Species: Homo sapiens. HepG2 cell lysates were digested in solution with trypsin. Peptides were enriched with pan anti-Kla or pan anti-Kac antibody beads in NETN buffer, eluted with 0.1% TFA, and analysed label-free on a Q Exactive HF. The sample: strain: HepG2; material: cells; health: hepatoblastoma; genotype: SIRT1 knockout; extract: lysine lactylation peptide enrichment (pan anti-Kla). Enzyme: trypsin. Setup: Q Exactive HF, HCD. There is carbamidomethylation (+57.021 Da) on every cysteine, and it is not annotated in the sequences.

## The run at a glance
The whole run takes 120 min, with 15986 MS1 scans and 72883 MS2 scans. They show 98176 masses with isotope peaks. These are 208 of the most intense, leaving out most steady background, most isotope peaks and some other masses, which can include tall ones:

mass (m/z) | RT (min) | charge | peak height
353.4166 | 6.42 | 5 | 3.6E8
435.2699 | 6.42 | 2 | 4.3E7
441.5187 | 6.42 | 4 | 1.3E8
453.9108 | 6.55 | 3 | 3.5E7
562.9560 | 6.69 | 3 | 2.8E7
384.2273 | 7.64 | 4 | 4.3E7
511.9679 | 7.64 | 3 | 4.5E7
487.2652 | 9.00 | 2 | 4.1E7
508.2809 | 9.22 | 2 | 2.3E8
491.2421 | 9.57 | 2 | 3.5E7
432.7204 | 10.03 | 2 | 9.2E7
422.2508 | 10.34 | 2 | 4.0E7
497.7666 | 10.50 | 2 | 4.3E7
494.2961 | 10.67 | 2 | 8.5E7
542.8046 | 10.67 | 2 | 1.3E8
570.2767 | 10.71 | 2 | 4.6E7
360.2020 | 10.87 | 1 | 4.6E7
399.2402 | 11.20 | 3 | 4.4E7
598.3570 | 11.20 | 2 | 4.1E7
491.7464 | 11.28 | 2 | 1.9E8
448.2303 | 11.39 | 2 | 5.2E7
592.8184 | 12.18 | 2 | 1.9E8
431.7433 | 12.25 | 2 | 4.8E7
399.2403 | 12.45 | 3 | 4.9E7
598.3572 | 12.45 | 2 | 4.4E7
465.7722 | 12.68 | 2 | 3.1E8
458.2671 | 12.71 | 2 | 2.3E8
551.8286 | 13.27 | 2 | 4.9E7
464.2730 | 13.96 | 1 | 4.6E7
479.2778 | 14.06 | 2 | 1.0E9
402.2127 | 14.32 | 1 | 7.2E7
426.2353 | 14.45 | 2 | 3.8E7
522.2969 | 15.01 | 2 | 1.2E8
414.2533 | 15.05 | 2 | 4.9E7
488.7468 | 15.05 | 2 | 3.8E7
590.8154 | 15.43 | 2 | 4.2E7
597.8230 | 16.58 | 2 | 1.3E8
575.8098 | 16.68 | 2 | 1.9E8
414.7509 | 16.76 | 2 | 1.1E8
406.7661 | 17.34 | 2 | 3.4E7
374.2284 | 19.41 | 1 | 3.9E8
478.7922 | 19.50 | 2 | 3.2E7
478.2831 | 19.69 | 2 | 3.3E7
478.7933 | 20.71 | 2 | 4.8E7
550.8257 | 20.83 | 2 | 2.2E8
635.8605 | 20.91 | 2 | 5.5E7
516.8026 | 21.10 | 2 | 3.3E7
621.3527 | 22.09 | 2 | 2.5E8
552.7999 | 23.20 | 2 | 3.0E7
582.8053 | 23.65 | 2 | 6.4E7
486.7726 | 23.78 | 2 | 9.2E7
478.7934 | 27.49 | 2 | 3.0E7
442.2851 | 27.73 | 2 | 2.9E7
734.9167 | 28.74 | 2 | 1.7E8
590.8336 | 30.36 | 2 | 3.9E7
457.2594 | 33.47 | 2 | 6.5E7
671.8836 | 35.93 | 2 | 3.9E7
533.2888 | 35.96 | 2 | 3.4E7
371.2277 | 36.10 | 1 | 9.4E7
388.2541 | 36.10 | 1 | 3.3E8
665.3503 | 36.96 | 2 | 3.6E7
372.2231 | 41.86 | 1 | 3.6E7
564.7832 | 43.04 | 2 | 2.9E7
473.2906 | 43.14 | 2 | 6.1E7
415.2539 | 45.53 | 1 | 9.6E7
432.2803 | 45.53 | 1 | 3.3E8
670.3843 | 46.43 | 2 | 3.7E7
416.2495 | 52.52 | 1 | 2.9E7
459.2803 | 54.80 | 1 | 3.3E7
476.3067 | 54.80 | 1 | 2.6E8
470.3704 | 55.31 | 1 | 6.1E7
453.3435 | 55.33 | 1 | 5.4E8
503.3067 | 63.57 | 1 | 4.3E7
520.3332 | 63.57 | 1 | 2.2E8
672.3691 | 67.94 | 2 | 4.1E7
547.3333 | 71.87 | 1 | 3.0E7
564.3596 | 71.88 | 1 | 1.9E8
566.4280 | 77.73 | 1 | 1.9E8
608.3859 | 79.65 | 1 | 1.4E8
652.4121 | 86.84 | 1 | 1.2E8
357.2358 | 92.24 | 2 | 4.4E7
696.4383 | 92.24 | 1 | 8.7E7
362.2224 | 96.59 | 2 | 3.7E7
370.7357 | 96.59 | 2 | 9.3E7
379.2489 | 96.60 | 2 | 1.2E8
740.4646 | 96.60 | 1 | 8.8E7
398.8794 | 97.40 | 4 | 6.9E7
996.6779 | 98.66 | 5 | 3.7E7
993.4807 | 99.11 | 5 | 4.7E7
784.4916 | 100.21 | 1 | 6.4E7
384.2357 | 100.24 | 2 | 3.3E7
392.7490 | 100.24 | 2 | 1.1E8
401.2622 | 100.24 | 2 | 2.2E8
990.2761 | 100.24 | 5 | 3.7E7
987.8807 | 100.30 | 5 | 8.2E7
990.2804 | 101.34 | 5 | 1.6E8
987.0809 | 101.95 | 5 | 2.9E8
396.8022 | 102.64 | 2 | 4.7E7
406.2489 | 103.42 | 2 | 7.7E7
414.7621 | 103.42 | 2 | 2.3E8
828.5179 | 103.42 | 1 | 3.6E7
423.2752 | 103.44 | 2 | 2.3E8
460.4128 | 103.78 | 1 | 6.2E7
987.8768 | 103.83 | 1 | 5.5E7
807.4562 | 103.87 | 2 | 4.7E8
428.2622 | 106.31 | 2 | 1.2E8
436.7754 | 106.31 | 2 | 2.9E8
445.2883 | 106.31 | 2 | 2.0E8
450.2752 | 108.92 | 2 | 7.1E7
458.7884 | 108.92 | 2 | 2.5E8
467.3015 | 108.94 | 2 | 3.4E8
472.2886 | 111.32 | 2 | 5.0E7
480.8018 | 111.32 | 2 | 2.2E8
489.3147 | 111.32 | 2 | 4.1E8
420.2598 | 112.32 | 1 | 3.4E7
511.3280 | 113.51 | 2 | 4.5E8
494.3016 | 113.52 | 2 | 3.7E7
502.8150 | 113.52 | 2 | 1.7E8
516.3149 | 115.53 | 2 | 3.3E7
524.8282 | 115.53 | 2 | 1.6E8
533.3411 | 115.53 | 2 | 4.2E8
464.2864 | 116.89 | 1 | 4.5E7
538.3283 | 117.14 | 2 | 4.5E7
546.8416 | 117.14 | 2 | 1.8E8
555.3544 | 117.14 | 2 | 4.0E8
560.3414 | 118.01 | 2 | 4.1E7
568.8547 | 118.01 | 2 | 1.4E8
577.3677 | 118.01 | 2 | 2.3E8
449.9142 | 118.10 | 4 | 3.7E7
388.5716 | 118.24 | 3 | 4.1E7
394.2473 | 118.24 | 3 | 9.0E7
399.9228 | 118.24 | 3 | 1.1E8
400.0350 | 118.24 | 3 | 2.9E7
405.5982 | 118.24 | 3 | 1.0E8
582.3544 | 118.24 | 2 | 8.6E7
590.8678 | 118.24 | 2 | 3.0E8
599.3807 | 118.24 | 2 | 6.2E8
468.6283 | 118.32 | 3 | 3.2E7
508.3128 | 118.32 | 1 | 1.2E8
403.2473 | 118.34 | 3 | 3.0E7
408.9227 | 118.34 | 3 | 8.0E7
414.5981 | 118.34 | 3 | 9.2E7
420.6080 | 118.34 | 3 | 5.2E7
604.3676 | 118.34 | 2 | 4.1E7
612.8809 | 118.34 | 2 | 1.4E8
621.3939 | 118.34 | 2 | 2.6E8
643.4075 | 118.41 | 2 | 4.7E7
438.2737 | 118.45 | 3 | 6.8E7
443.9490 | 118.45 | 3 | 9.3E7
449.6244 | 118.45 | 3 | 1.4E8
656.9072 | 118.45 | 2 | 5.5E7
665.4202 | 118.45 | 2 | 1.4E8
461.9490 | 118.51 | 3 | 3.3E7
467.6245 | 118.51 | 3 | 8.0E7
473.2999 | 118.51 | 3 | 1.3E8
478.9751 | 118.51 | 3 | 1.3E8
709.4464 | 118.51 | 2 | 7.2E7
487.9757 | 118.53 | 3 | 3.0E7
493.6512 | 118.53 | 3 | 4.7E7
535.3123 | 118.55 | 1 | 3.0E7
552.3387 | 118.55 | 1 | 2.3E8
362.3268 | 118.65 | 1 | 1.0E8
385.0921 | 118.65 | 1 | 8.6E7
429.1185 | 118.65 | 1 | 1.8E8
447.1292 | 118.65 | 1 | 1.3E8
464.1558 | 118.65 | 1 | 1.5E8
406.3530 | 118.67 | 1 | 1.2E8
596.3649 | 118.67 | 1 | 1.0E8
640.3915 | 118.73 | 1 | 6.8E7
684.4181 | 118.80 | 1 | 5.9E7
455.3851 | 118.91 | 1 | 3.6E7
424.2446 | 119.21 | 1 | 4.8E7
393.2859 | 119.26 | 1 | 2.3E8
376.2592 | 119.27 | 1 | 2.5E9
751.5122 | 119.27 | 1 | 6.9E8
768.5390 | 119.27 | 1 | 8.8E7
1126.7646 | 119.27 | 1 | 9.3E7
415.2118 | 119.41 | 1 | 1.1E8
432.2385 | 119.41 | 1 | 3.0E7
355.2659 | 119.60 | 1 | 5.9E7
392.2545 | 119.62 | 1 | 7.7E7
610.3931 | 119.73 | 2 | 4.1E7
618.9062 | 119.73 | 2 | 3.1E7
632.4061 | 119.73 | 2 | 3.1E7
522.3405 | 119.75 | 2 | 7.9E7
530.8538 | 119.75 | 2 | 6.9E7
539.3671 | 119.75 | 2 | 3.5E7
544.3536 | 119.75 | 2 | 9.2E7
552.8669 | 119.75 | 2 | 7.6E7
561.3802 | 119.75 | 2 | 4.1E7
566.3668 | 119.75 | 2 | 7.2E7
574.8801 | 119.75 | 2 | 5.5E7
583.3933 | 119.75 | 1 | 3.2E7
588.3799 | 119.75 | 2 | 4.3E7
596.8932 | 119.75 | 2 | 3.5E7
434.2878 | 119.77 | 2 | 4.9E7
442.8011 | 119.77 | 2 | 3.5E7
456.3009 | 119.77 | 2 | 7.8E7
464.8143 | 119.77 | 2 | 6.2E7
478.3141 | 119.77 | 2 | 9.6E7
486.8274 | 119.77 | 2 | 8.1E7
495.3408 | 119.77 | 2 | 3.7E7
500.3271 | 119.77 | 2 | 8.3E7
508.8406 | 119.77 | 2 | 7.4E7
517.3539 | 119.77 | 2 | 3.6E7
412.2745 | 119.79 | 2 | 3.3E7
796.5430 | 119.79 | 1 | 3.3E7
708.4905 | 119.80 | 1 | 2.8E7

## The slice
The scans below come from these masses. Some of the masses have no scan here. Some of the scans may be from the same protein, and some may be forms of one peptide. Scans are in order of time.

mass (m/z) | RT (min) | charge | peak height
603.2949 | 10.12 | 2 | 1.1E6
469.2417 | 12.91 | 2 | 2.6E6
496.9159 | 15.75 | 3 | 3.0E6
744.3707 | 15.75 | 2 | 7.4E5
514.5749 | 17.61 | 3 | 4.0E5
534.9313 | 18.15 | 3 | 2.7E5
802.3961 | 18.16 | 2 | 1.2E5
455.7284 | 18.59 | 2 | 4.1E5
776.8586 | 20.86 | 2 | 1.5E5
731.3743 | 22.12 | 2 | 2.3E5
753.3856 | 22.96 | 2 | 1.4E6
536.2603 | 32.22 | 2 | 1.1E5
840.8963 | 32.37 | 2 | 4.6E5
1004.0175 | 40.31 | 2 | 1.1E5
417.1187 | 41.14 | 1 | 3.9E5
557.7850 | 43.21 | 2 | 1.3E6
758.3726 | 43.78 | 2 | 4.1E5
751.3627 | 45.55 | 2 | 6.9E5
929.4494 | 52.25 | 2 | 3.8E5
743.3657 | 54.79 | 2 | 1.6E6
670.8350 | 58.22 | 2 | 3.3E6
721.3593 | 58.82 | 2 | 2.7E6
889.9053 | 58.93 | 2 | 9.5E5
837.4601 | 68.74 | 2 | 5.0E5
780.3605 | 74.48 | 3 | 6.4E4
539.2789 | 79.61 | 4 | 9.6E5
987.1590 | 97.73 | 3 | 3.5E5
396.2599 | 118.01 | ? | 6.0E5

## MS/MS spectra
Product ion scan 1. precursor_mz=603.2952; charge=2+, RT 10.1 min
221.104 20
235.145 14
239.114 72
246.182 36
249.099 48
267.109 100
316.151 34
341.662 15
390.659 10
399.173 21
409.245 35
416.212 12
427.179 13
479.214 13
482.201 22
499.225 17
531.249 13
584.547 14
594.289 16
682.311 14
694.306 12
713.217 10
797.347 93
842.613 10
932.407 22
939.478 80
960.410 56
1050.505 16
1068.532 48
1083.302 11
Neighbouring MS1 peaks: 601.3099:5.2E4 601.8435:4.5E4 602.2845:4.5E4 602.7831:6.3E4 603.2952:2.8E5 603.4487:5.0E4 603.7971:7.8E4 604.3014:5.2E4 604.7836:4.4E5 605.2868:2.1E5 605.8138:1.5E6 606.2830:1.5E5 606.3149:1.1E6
Top hit: HESQK(+72.02)DYVK 75%; something unlisted 25%
Protein: Src substrate cortactin (CTTN, Q14247), if the peptide is right
Ions assigned: 239.11 a2 | 246.18 y2 | 249.10 b2-18 | 267.11 b2 | 316.15 int K(+72.02)D | 341.66 b5^2+ | 390.66 b6-17^2+ | 399.17 b6^2+ | 409.25 y3 | 416.21 int SQK(+72.02) | 479.21 int K(+72.02)DY | 482.20 b4 | 594.29 prec-18^2+ | 682.31 b5 | 797.35 b6 | 932.41 a7 | 939.48 y7 | 960.41 b7 | 1050.51 y8-18 | 1068.53 y8

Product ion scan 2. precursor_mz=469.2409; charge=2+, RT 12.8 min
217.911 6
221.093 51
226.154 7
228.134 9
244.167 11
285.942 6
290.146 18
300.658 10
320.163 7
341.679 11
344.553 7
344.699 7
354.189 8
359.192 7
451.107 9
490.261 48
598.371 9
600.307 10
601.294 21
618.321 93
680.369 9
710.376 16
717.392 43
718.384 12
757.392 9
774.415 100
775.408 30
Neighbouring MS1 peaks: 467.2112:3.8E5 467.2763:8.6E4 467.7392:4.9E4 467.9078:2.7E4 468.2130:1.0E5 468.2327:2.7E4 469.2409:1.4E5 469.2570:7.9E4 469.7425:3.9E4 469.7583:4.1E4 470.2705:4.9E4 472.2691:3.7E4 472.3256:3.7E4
Top hit: YGVQK(+72.02)DR 75%; something unlisted 25%
Protein: Src substrate cortactin (CTTN, Q14247), if the peptide is right
Ions assigned: 221.09 b2 | 228.13 int VQ | 290.15 y2 | 300.66 y4-18^2+ | 320.16 b3 | 359.19 y5^2+ | 490.26 y3 | 600.31 y4-18 | 601.29 y4-17 | 618.32 y4 | 717.39 y5 | 757.39 y6-17 | 774.42 y6

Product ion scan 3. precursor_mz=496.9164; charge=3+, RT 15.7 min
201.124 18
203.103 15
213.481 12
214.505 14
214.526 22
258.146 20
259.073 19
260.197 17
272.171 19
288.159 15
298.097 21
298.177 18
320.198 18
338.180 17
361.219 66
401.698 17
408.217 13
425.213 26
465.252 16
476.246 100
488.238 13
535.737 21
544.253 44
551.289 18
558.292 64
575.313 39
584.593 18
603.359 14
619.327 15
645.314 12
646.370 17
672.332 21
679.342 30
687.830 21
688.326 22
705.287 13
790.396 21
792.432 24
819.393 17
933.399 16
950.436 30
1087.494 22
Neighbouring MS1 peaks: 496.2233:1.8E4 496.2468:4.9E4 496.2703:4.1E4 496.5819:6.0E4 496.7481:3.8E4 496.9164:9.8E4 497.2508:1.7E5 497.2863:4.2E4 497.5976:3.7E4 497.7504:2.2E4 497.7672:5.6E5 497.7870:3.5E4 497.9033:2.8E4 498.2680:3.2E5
Top hit: LSK(+72.02)HCSQVDSVR selected as M+1 90%
Protein: Src substrate cortactin (CTTN, Q14247)
Ions assigned: 201.12 b2 | 288.16 y5^2+ | 298.10 int HC | 338.18 int K(+72.02)H | 361.22 y3 | 425.21 int SK(+72.02)H | 476.25 y4 | 535.74 y9-17^2+ | 544.25 y9^2+ | 558.29 y5-17 | 575.31 y5 | 687.83 y11^2+ | 688.33 y11^2+ M+1 | 790.40 y7 | 933.40 y8-17 | 950.44 y8 | 1087.49 y9

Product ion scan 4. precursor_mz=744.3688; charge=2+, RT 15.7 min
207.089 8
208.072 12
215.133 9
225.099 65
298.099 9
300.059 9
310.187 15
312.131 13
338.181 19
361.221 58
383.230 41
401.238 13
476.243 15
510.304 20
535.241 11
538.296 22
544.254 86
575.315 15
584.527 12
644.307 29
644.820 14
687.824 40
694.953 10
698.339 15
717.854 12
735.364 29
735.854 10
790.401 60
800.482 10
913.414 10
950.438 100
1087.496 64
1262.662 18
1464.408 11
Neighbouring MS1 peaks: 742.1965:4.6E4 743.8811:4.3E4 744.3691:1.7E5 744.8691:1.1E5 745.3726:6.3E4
Top hit: LSK(+72.02)HCSQVDSVR 75%; something unlisted 25%
Protein: Src substrate cortactin (CTTN, Q14247), if the peptide is right
Ions assigned: 298.10 int HC | 310.19 int K(+72.02)H-28 | 338.18 int K(+72.02)H | 361.22 y3 | 383.23 b3-18 | 401.24 b3 | 476.24 y4 | 510.30 a4 | 535.24 y9-18^2+ | 538.30 b4 | 544.25 y9^2+ | 575.32 y5 | 644.31 y10^2+ | 687.82 y11^2+ | 698.34 b5 | 735.36 prec-18^2+ | 735.85 prec-17^2+ | 790.40 y7 | 913.41 b7 | 950.44 y8 | 1087.50 y9

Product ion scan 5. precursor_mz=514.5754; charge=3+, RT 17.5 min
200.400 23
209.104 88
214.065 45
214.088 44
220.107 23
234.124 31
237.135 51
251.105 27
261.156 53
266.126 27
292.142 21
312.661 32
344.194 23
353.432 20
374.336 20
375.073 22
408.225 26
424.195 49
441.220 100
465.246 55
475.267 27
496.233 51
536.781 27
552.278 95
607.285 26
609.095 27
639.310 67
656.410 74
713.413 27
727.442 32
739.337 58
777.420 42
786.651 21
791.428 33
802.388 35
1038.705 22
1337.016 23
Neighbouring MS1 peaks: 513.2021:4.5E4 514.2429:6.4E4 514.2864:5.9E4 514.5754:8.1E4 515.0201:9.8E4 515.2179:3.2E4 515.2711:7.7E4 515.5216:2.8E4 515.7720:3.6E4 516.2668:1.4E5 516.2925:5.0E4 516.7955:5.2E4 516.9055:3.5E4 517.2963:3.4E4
Top hit: HASQK(+72.02)DYSSGFGGK selected as M+1 90%
Protein: Src substrate cortactin (CTTN, Q14247)
Ions assigned: 209.10 b2 | 261.16 y3 | 312.66 b5^2+ | 408.23 y4 | 424.20 b4 | 465.25 y5 | 552.28 y6 | 607.29 b5-17 | 639.31 y7 | 739.34 b6

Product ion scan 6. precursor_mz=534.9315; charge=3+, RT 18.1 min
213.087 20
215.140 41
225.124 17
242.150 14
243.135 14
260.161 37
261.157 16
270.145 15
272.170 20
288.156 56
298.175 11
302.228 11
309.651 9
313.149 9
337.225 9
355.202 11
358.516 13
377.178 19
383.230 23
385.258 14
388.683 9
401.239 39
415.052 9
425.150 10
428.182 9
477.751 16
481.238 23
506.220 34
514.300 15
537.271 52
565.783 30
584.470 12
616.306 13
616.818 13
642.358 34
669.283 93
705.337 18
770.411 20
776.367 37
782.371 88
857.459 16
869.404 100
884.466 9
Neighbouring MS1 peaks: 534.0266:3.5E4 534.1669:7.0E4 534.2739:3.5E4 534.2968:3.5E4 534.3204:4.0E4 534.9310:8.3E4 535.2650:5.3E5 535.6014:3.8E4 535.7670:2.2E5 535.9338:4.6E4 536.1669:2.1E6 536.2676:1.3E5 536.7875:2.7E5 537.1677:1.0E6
Top hit: ELETGPK(+72.02)ASHGYGGK 75%; something unlisted 25%
Protein: Src substrate cortactin (CTTN, Q14247), if the peptide is right
Ions assigned: 215.14 a2 | 225.12 b2-18 | 243.14 b2 | 261.16 y3 | 309.65 y6^2+ | 388.68 y8^2+ | 481.24 y5 | 537.27 y10^2+ | 565.78 y11^2+ | 616.31 y12^2+ | 705.34 y7 | 776.37 y8

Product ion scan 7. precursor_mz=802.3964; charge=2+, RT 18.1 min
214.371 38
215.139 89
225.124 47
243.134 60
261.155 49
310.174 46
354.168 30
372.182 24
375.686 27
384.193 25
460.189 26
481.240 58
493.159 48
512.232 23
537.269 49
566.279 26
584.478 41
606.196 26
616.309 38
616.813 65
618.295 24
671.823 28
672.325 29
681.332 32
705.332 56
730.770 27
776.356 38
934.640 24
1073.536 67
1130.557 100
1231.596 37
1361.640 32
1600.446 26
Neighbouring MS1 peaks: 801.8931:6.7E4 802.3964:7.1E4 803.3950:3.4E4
Top hit: ELETGPK(+72.02)ASHGYGGK selected as M+1 90%
Protein: Src substrate cortactin (CTTN, Q14247)
Ions assigned: 215.14 a2 | 225.12 b2-18 | 243.13 b2 | 261.16 y3 | 354.17 b3-18 | 372.18 b3 | 481.24 y5 | 512.23 b5-18 | 537.27 y10^2+ | 616.31 y12^2+ | 616.81 y12^2+ M+1 | 618.30 y6 | 671.82 b12^2+ | 672.33 y13-17^2+ | 705.33 y7 | 776.36 y8 | 1073.54 y10 | 1130.56 y11 | 1231.60 y12

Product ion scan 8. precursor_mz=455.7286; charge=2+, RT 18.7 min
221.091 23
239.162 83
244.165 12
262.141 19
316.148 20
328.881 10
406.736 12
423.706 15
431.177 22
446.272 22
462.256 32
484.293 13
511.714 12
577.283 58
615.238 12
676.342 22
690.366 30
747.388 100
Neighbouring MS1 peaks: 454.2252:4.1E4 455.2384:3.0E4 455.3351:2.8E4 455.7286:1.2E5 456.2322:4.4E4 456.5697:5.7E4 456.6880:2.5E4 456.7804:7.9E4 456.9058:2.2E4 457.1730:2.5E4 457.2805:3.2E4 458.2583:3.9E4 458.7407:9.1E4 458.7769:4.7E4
Top hit: YGIDK(+72.02)DK 70%; something unlisted 30%
Protein: Src substrate cortactin (CTTN, Q14247), if the peptide is right
Ions assigned: 221.09 b2 | 262.14 y2 | 316.15 int DK(+72.02) | 431.18 int DK(+72.02)D | 462.26 y3 | 577.28 y4 | 690.37 y5 | 747.39 y6

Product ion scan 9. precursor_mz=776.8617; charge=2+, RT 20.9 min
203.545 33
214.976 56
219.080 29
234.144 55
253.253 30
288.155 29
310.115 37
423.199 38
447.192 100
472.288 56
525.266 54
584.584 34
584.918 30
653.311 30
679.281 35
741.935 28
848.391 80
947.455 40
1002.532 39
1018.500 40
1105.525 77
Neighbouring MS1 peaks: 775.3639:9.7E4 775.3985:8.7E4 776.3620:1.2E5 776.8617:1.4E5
Top hit: MDK(+72.02)SAVGHEYQSK selected as M+1 90%
Protein: Src substrate cortactin (CTTN, Q14247)
Ions assigned: 219.08 a2 | 234.14 y2 | 288.16 int K(+72.02)S | 423.20 int VGHE | 447.19 b3 | 525.27 y4 | 848.39 y7 | 947.46 y8 | 1018.50 y9 | 1105.53 y10

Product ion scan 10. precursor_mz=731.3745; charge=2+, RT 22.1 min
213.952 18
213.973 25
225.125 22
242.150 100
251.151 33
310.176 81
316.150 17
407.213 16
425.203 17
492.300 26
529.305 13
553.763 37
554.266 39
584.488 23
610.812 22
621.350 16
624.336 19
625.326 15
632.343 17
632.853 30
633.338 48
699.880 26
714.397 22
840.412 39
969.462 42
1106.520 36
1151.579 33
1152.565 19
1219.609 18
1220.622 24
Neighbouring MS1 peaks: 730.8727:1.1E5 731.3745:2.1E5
Top hit: LQLHESQK(+72.02)DYK selected as M+1 90%
Protein: Src substrate cortactin (CTTN, Q14247)
Ions assigned: 225.13 b2-17 | 242.15 b2 | 251.15 int LH | 310.18 y2 | 316.15 int K(+72.02)D | 425.20 y3 | 492.30 b4 | 553.76 y8^2+ | 554.27 y8^2+ M+1 | 621.35 b5 | 625.33 y4 | 840.41 y6 | 969.46 y7 | 1106.52 y8 | 1151.58 b9 | 1219.61 y9 | 1220.62 y9 M+1

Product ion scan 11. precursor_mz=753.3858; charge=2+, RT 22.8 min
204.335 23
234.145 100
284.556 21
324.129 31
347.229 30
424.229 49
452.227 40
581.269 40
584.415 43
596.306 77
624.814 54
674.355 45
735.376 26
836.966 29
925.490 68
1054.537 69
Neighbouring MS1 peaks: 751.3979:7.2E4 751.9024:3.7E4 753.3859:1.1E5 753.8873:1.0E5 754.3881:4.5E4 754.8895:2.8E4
Top hit: SAVGHEYQSK(+72.02)LSK 70%; something unlisted 30%
Protein: Src substrate cortactin (CTTN, Q14247), if the peptide is right
Ions assigned: 234.15 y2 | 324.13 int GHE | 347.23 y3 | 424.23 a5 | 452.23 b5 | 581.27 b6 | 596.31 y9^2+ | 624.81 y10^2+ | 674.36 y11^2+ | 925.49 y7 | 1054.54 y8

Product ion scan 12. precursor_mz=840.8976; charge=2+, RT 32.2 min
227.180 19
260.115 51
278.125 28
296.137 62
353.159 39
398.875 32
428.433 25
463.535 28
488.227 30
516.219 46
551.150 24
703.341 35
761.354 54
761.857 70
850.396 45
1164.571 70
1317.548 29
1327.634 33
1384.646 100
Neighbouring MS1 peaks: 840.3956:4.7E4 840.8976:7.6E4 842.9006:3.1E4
Top hit: ASHGYGGK(+72.02)FGVEQDR selected as M+1 40%; something unlisted 60%
Protein: Src substrate cortactin (CTTN, Q14247), if the peptide is right
Ions assigned: 278.13 b3-18 | 296.14 b3 | 353.16 b4 | 488.23 a5 | 516.22 b5 | 703.34 y6 | 761.35 y13^2+ | 761.86 y13^2+ M+1 | 850.40 y7 | 1164.57 y10 | 1327.63 y11 | 1384.65 y12

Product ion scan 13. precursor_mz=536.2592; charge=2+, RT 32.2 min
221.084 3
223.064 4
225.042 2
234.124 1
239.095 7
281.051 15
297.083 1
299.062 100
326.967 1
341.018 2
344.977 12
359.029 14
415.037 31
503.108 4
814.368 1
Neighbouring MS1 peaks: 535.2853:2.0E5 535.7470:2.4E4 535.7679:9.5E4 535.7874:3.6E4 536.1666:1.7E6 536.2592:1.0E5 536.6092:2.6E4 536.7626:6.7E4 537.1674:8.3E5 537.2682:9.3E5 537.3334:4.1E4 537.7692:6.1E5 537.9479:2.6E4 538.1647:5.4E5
Top hit: SAVGFDYQGK 60%; something unlisted 40%
Protein: Src substrate cortactin (CTTN, Q14247), if the peptide is right
Ions assigned: 814.37 y7

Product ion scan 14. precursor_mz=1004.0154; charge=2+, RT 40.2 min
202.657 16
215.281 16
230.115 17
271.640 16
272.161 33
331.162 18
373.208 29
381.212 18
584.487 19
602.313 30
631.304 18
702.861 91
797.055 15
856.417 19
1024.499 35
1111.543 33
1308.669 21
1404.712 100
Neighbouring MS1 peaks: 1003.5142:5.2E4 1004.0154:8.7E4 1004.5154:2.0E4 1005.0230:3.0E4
Top hit: AK(+72.02)TQTPPVSPAPQPTEER selected as M+1 40%; something unlisted 60%
Protein: Src substrate cortactin (CTTN, Q14247), if the peptide is right
Ions assigned: 230.12 int TQ | 272.16 b2 | 331.16 int TQT | 373.21 b3 | 381.21 int PPVS | 602.31 b5 | 631.30 y5 | 702.86 y13^2+ | 856.42 y7 | 1024.50 y9 | 1111.54 y10 | 1404.71 y13

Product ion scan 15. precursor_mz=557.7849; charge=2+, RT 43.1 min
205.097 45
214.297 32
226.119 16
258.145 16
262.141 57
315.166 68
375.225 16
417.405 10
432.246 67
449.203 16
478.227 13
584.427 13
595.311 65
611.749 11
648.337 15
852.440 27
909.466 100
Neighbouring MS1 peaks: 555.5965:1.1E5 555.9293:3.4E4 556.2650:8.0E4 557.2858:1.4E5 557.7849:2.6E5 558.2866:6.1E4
Top hit: GFGGK(+72.02)YGIDK selected as M+1 90%
Protein: Src substrate cortactin (CTTN, Q14247)
Ions assigned: 205.10 b2 | 258.15 int GK(+72.02) | 262.14 y2 | 315.17 int GGK(+72.02) | 375.23 y3 | 432.25 y4 | 449.20 int YGID | 595.31 y5 | 852.44 b8 | 909.47 y8

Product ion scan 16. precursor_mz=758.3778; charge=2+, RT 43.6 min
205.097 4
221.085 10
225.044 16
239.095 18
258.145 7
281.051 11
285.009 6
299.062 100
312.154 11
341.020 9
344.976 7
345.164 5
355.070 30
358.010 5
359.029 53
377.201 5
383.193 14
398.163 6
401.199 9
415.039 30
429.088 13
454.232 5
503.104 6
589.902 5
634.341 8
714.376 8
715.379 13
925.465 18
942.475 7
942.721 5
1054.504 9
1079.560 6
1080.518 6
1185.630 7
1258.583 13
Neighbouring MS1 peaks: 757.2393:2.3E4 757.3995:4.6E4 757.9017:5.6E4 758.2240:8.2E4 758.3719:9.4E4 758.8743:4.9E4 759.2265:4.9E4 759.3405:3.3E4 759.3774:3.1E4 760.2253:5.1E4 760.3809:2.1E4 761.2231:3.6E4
Top hit: SAVGFEYQGK(+72.02)TEK 40%; something unlisted 60%
Protein: Src substrate cortactin (CTTN, Q14247), if the peptide is right
Ions assigned: 258.15 b3 | 377.20 y3 | 454.23 y7-18^2+ | 634.34 y5 | 925.47 y7 | 1054.50 y8 | 1258.58 y10

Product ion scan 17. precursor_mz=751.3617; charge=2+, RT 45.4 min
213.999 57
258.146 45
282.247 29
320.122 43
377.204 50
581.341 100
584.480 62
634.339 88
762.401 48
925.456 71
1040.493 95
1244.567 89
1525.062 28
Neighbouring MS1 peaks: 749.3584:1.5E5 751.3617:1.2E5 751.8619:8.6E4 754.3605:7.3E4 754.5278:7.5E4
Top hit: SAVGFDYQGK(+72.02)TEK 75%; something unlisted 25%
Protein: Src substrate cortactin (CTTN, Q14247), if the peptide is right
Ions assigned: 258.15 b3 | 320.12 int GFD | 377.20 y3 | 634.34 y5 | 762.40 y6 | 925.46 y7 | 1040.49 y8 | 1244.57 y10

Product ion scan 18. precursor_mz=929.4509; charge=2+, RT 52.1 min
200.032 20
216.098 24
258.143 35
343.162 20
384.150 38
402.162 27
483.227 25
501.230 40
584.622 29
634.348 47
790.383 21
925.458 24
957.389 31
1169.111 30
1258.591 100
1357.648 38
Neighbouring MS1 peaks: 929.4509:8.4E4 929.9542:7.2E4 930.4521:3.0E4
Top hit: VDQSAVGFEYQGK(+72.02)TEK 40%; something unlisted 60%
Protein: Src substrate cortactin (CTTN, Q14247), if the peptide is right
Ions assigned: 216.10 int QS | 258.14 y2-18 | 343.16 b3 | 402.16 int DQSA | 483.23 b5-18 | 501.23 b5 | 634.35 y5 | 925.46 y7 | 1258.59 y10 | 1357.65 y11

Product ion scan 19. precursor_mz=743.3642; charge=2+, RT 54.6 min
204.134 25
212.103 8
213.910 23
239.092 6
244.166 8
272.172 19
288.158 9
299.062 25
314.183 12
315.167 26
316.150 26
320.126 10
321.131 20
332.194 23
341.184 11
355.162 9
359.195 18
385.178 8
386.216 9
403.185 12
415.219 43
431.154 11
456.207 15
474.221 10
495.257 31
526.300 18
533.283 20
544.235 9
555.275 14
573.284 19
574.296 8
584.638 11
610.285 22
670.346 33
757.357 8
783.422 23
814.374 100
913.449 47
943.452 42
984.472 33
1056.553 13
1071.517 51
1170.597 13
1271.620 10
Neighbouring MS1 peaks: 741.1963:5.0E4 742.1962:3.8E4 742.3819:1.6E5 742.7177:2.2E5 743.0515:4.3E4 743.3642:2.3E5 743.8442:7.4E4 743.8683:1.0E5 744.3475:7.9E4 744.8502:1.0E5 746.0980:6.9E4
Top hit: VDK(+72.02)SAVGFDYQGK 75%; something unlisted 25%
Protein: Src substrate cortactin (CTTN, Q14247), if the peptide is right
Ions assigned: 204.13 y2 | 288.16 int K(+72.02)S | 314.18 y3-18 | 315.17 y3-17 | 316.15 int DK(+72.02) | 320.13 int GFD | 332.19 y3 | 341.18 int K(+72.02)SA-18 | 359.20 int K(+72.02)SA | 403.19 int DK(+72.02)S | 415.22 b3 | 474.22 int DK(+72.02)SA | 495.26 y4 | 555.28 b5-18 | 573.28 b5 | 610.29 y5 | 757.36 y6 | 814.37 y7 | 913.45 y8 | 984.47 y9 | 1071.52 y10 | 1271.62 y11

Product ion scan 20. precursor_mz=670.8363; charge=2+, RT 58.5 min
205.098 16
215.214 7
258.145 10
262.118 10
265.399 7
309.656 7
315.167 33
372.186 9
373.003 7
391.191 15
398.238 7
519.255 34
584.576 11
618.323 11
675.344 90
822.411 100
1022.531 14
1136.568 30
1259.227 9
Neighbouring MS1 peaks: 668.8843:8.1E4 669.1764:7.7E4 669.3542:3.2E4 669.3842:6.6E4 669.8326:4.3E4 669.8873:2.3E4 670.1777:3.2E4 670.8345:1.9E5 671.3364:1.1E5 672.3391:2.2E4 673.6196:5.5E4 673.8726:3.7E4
Top hit: GFGGK(+72.02)FGVQSER 90%
Protein: Src substrate cortactin (CTTN, Q14247)
Ions assigned: 205.10 b2 | 258.15 int GK(+72.02) | 262.12 b3 | 315.17 int GGK(+72.02) | 372.19 int GVQS | 391.19 y3 | 519.26 b5 | 618.32 y5 | 675.34 y6 | 822.41 b8 | 1022.53 y8 | 1136.57 y10

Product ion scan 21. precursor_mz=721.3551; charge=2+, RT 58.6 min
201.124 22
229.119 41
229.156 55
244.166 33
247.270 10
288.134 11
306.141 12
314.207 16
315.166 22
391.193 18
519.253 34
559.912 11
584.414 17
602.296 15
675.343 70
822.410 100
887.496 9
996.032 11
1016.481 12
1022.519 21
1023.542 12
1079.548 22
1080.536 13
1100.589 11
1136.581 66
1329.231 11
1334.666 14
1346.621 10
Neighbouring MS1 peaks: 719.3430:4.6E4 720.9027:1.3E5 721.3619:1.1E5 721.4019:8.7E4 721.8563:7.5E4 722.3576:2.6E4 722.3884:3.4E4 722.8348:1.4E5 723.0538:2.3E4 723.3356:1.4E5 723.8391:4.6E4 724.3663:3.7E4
Relative to scan 20, this peptide measures about 101.04 Da heavier. The peaks in common include scan 20's y3, y6, y8 and y10. Shifted by that mass: scan 20's b2 to 306.14 (b3 here).
Top hit: TGFGGK(+72.02)FGVQSER 75%; something unlisted 25%
Protein: Src substrate cortactin (CTTN, Q14247), if the peptide is right
Ions assigned: 288.13 b3-18 | 306.14 b3 | 315.17 int GGK(+72.02) | 391.19 y3 | 519.25 y4 | 602.30 b6-18 | 675.34 y6 | 822.41 y7 | 1022.52 y8 | 1079.55 y9 | 1136.58 y10

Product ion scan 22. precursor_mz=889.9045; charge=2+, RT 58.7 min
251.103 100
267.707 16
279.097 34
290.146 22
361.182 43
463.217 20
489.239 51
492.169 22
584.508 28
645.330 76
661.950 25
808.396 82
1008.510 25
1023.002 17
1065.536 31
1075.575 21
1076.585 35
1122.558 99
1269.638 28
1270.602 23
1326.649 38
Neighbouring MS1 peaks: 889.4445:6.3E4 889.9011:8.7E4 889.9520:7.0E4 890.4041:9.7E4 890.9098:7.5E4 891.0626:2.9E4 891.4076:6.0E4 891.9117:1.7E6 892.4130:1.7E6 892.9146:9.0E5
Top hit: DYSSGFGGK(+72.02)YGVQADR 75%; something unlisted 25%
Protein: Src substrate cortactin (CTTN, Q14247), if the peptide is right
Ions assigned: 251.10 a2 | 279.10 b2 | 290.15 y2 | 361.18 y3 | 489.24 y4 | 492.17 b5-18 | 645.33 y6 | 808.40 y7 | 1008.51 y8 | 1065.54 y9 | 1122.56 y10 | 1269.64 y11 | 1326.65 y12

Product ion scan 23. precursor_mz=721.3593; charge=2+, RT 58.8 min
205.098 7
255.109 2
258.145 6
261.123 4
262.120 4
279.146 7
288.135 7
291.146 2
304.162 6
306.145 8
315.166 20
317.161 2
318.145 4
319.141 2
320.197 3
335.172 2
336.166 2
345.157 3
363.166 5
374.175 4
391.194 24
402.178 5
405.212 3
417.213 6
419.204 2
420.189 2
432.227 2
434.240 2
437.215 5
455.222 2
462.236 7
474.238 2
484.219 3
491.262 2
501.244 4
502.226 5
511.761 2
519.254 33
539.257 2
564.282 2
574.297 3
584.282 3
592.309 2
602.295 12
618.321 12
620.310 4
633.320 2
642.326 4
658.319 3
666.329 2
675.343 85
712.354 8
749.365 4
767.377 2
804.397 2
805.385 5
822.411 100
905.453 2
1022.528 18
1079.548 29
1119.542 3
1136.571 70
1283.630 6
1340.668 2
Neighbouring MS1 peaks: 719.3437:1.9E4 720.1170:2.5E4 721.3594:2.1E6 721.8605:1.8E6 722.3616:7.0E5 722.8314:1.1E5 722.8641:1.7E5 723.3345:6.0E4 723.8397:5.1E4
Relative to scan 20, the neutral mass is about 101.05 Da heavier. Recurring here: scan 20's y3, y5, y6, y8 and y10. Shifted by that mass: scan 20's b2 to 306.15 (b3 here), b3 to 363.17 (b4 here), b5 to 620.31 (b6 here).
Top hit: TGFGGK(+72.02)FGVQSER 75%; something unlisted 25%
Protein: Src substrate cortactin (CTTN, Q14247), if the peptide is right
Ions assigned: 205.10 int GF | 258.15 int GK(+72.02) | 262.12 int GFG | 288.14 b3-18 | 304.16 y2 | 306.15 b3 | 315.17 int GGK(+72.02) | 319.14 int GFGG | 335.17 a4 | 345.16 b4-18 | 363.17 b4 | 391.19 y3 | 402.18 b5-18 | 405.21 int GK(+72.02)F | 420.19 b5 | 432.23 int FGVQ | 462.24 b9^2+ | 501.24 y4-18 | 502.23 y4-17 | 511.76 y8^2+ | 519.25 y4 | 592.31 a6 | 602.30 b6-18 | 618.32 y5 | 620.31 b6 | 633.32 y11-18^2+ | 642.33 y11^2+ | 658.32 y6-17 | 675.34 y6 | 712.35 prec-18^2+ | 749.37 b7-18 | 767.38 b7 | 804.40 y7-18 | 805.39 y7-17 | 822.41 y7 | 905.45 b9-18 | 1022.53 y8 | 1079.55 y9 | 1119.54 y10-17 | 1136.57 y10 | 1283.63 y11 | 1340.67 y12

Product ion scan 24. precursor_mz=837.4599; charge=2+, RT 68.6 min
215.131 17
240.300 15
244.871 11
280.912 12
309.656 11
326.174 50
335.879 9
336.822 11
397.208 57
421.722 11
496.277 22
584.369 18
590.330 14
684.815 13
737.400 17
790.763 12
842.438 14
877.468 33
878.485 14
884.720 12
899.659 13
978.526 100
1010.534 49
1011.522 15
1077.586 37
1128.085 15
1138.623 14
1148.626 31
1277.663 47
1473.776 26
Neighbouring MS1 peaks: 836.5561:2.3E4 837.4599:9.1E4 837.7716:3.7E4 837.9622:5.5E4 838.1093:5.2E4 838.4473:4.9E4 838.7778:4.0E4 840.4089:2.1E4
Top hit: TVPVEAVTSK(+72.02)TSNIR 75%; something unlisted 25%
Protein: Src substrate cortactin (CTTN, Q14247), if the peptide is right
Ions assigned: 397.21 int PVEA | 496.28 int PVEAV | 590.33 y5 | 737.40 y13^2+ | 877.47 y7 | 978.53 y8 | 1077.59 y9 | 1148.63 y10 | 1277.66 y11 | 1473.78 y13

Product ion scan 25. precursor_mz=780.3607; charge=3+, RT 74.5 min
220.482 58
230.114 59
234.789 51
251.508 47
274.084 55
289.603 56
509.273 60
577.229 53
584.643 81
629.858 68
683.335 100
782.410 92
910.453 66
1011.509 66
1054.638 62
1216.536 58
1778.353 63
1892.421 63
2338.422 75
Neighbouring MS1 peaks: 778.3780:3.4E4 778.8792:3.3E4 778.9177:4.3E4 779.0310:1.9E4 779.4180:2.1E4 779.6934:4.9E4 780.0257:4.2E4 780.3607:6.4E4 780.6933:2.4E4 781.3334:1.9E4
Top hit: M(+15.99)DK(+72.02)NASTFEDVTQVSSAYQK selected as M+2 40%; something unlisted 60%
Protein: Src substrate cortactin (CTTN, Q14247), if the peptide is right
Ions assigned: 509.27 y4 | 577.23 b4 | 683.34 y6 | 782.41 y7 | 910.45 y8 | 1011.51 y9

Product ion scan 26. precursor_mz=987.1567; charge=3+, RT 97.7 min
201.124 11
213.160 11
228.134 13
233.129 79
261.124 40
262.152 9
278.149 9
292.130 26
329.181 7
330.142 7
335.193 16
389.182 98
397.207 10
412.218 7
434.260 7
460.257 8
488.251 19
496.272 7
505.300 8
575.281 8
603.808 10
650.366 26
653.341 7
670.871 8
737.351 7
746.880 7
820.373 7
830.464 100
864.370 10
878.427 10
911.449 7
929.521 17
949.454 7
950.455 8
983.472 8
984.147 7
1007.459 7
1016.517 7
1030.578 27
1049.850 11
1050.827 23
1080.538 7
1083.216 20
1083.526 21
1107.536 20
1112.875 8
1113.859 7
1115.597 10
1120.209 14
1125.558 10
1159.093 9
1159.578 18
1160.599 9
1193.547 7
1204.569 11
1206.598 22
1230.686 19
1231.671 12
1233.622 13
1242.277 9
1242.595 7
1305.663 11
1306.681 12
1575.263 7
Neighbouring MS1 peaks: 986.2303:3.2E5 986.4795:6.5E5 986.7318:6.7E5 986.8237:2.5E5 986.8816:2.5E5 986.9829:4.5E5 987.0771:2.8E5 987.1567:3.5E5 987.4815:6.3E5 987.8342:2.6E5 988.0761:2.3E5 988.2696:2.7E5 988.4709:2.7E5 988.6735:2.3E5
Top hit: NASTFEDVTQ(+0.98)VSSAYQK(+72.02)TVPVEAVTSK 20%; NASTFEDVTQVSSAYQK(+72.02)TVPVEAVTSK selected as M+1 10%; something unlisted 70%
Protein: Src substrate cortactin (CTTN, Q14247), if the peptide is right
Ions assigned under the best match: 335.19 y3 | 397.21 int PVEA | 434.26 y4 | 505.30 y5 | 670.87 y12-18^2+ | 830.46 y8 | 864.37 b8 | 929.52 y9 | 1007.46 b18-17^2+ | 1030.58 y10 | 1193.55 b11 | 1230.69 y11

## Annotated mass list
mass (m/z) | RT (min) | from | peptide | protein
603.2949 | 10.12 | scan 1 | HESQK(+72.02)DYVK (uncertain) | CTTN, if the peptide is right
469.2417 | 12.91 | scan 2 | YGVQK(+72.02)DR (uncertain) | CTTN, if the peptide is right
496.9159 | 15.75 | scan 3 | LSK(+72.02)HCSQVDSVR selected as M+1 | CTTN
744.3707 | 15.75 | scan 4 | LSK(+72.02)HCSQVDSVR (uncertain) | CTTN, if the peptide is right
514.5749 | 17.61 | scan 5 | HASQK(+72.02)DYSSGFGGK selected as M+1 | CTTN
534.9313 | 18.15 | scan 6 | ELETGPK(+72.02)ASHGYGGK (uncertain) | CTTN, if the peptide is right
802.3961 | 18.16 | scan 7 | ELETGPK(+72.02)ASHGYGGK selected as M+1 | CTTN
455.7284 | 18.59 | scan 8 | YGIDK(+72.02)DK (uncertain) | CTTN, if the peptide is right
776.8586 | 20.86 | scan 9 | MDK(+72.02)SAVGHEYQSK selected as M+1 | CTTN
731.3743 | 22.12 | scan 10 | LQLHESQK(+72.02)DYK selected as M+1 | CTTN
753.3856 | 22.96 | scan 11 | SAVGHEYQSK(+72.02)LSK (uncertain) | CTTN, if the peptide is right
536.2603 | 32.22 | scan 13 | SAVGFDYQGK (uncertain) | CTTN, if the peptide is right
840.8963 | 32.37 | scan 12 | ASHGYGGK(+72.02)FGVEQDR selected as M+1 (only a guess) | CTTN, if the peptide is right
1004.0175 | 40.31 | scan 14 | AK(+72.02)TQTPPVSPAPQPTEER selected as M+1 (only a guess) | CTTN, if the peptide is right
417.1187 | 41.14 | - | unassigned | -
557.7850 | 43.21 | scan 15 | GFGGK(+72.02)YGIDK selected as M+1 | CTTN
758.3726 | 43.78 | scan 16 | SAVGFEYQGK(+72.02)TEK (only a guess) | CTTN, if the peptide is right
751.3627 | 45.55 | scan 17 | SAVGFDYQGK(+72.02)TEK (uncertain) | CTTN, if the peptide is right
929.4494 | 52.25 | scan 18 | VDQSAVGFEYQGK(+72.02)TEK (only a guess) | CTTN, if the peptide is right
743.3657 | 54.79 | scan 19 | VDK(+72.02)SAVGFDYQGK (uncertain) | CTTN, if the peptide is right
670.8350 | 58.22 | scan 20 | GFGGK(+72.02)FGVQSER | CTTN
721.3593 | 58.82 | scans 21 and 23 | TGFGGK(+72.02)FGVQSER (uncertain) | CTTN, if the peptide is right
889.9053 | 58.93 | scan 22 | DYSSGFGGK(+72.02)YGVQADR (uncertain) | CTTN, if the peptide is right
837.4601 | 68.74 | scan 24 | TVPVEAVTSK(+72.02)TSNIR (uncertain) | CTTN, if the peptide is right
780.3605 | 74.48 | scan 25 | M(+15.99)DK(+72.02)NASTFEDVTQVSSAYQK selected as M+2 (only a guess) | CTTN, if the peptide is right
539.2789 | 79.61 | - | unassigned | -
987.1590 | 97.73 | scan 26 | NASTFEDVTQ(+0.98)VSSAYQK(+72.02)TVPVEAVTSK (only a guess) | CTTN, if the peptide is right
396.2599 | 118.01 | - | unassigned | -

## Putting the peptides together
- Scans 3, 5, 7, 9, 10, 15 and 20: 7 peptides of Src substrate cortactin (CTTN, Q14247). These scans cover residues 73-87, 95-119, 148-161, 194-203, 256-266 and 268-279 of its 550 residues. Scans 1, 2, 4, 6, 8, 11, 12, 13, 14, 16, 17, 18, 19, 21, 22, 23, 24, 25 and 26 may belong here too.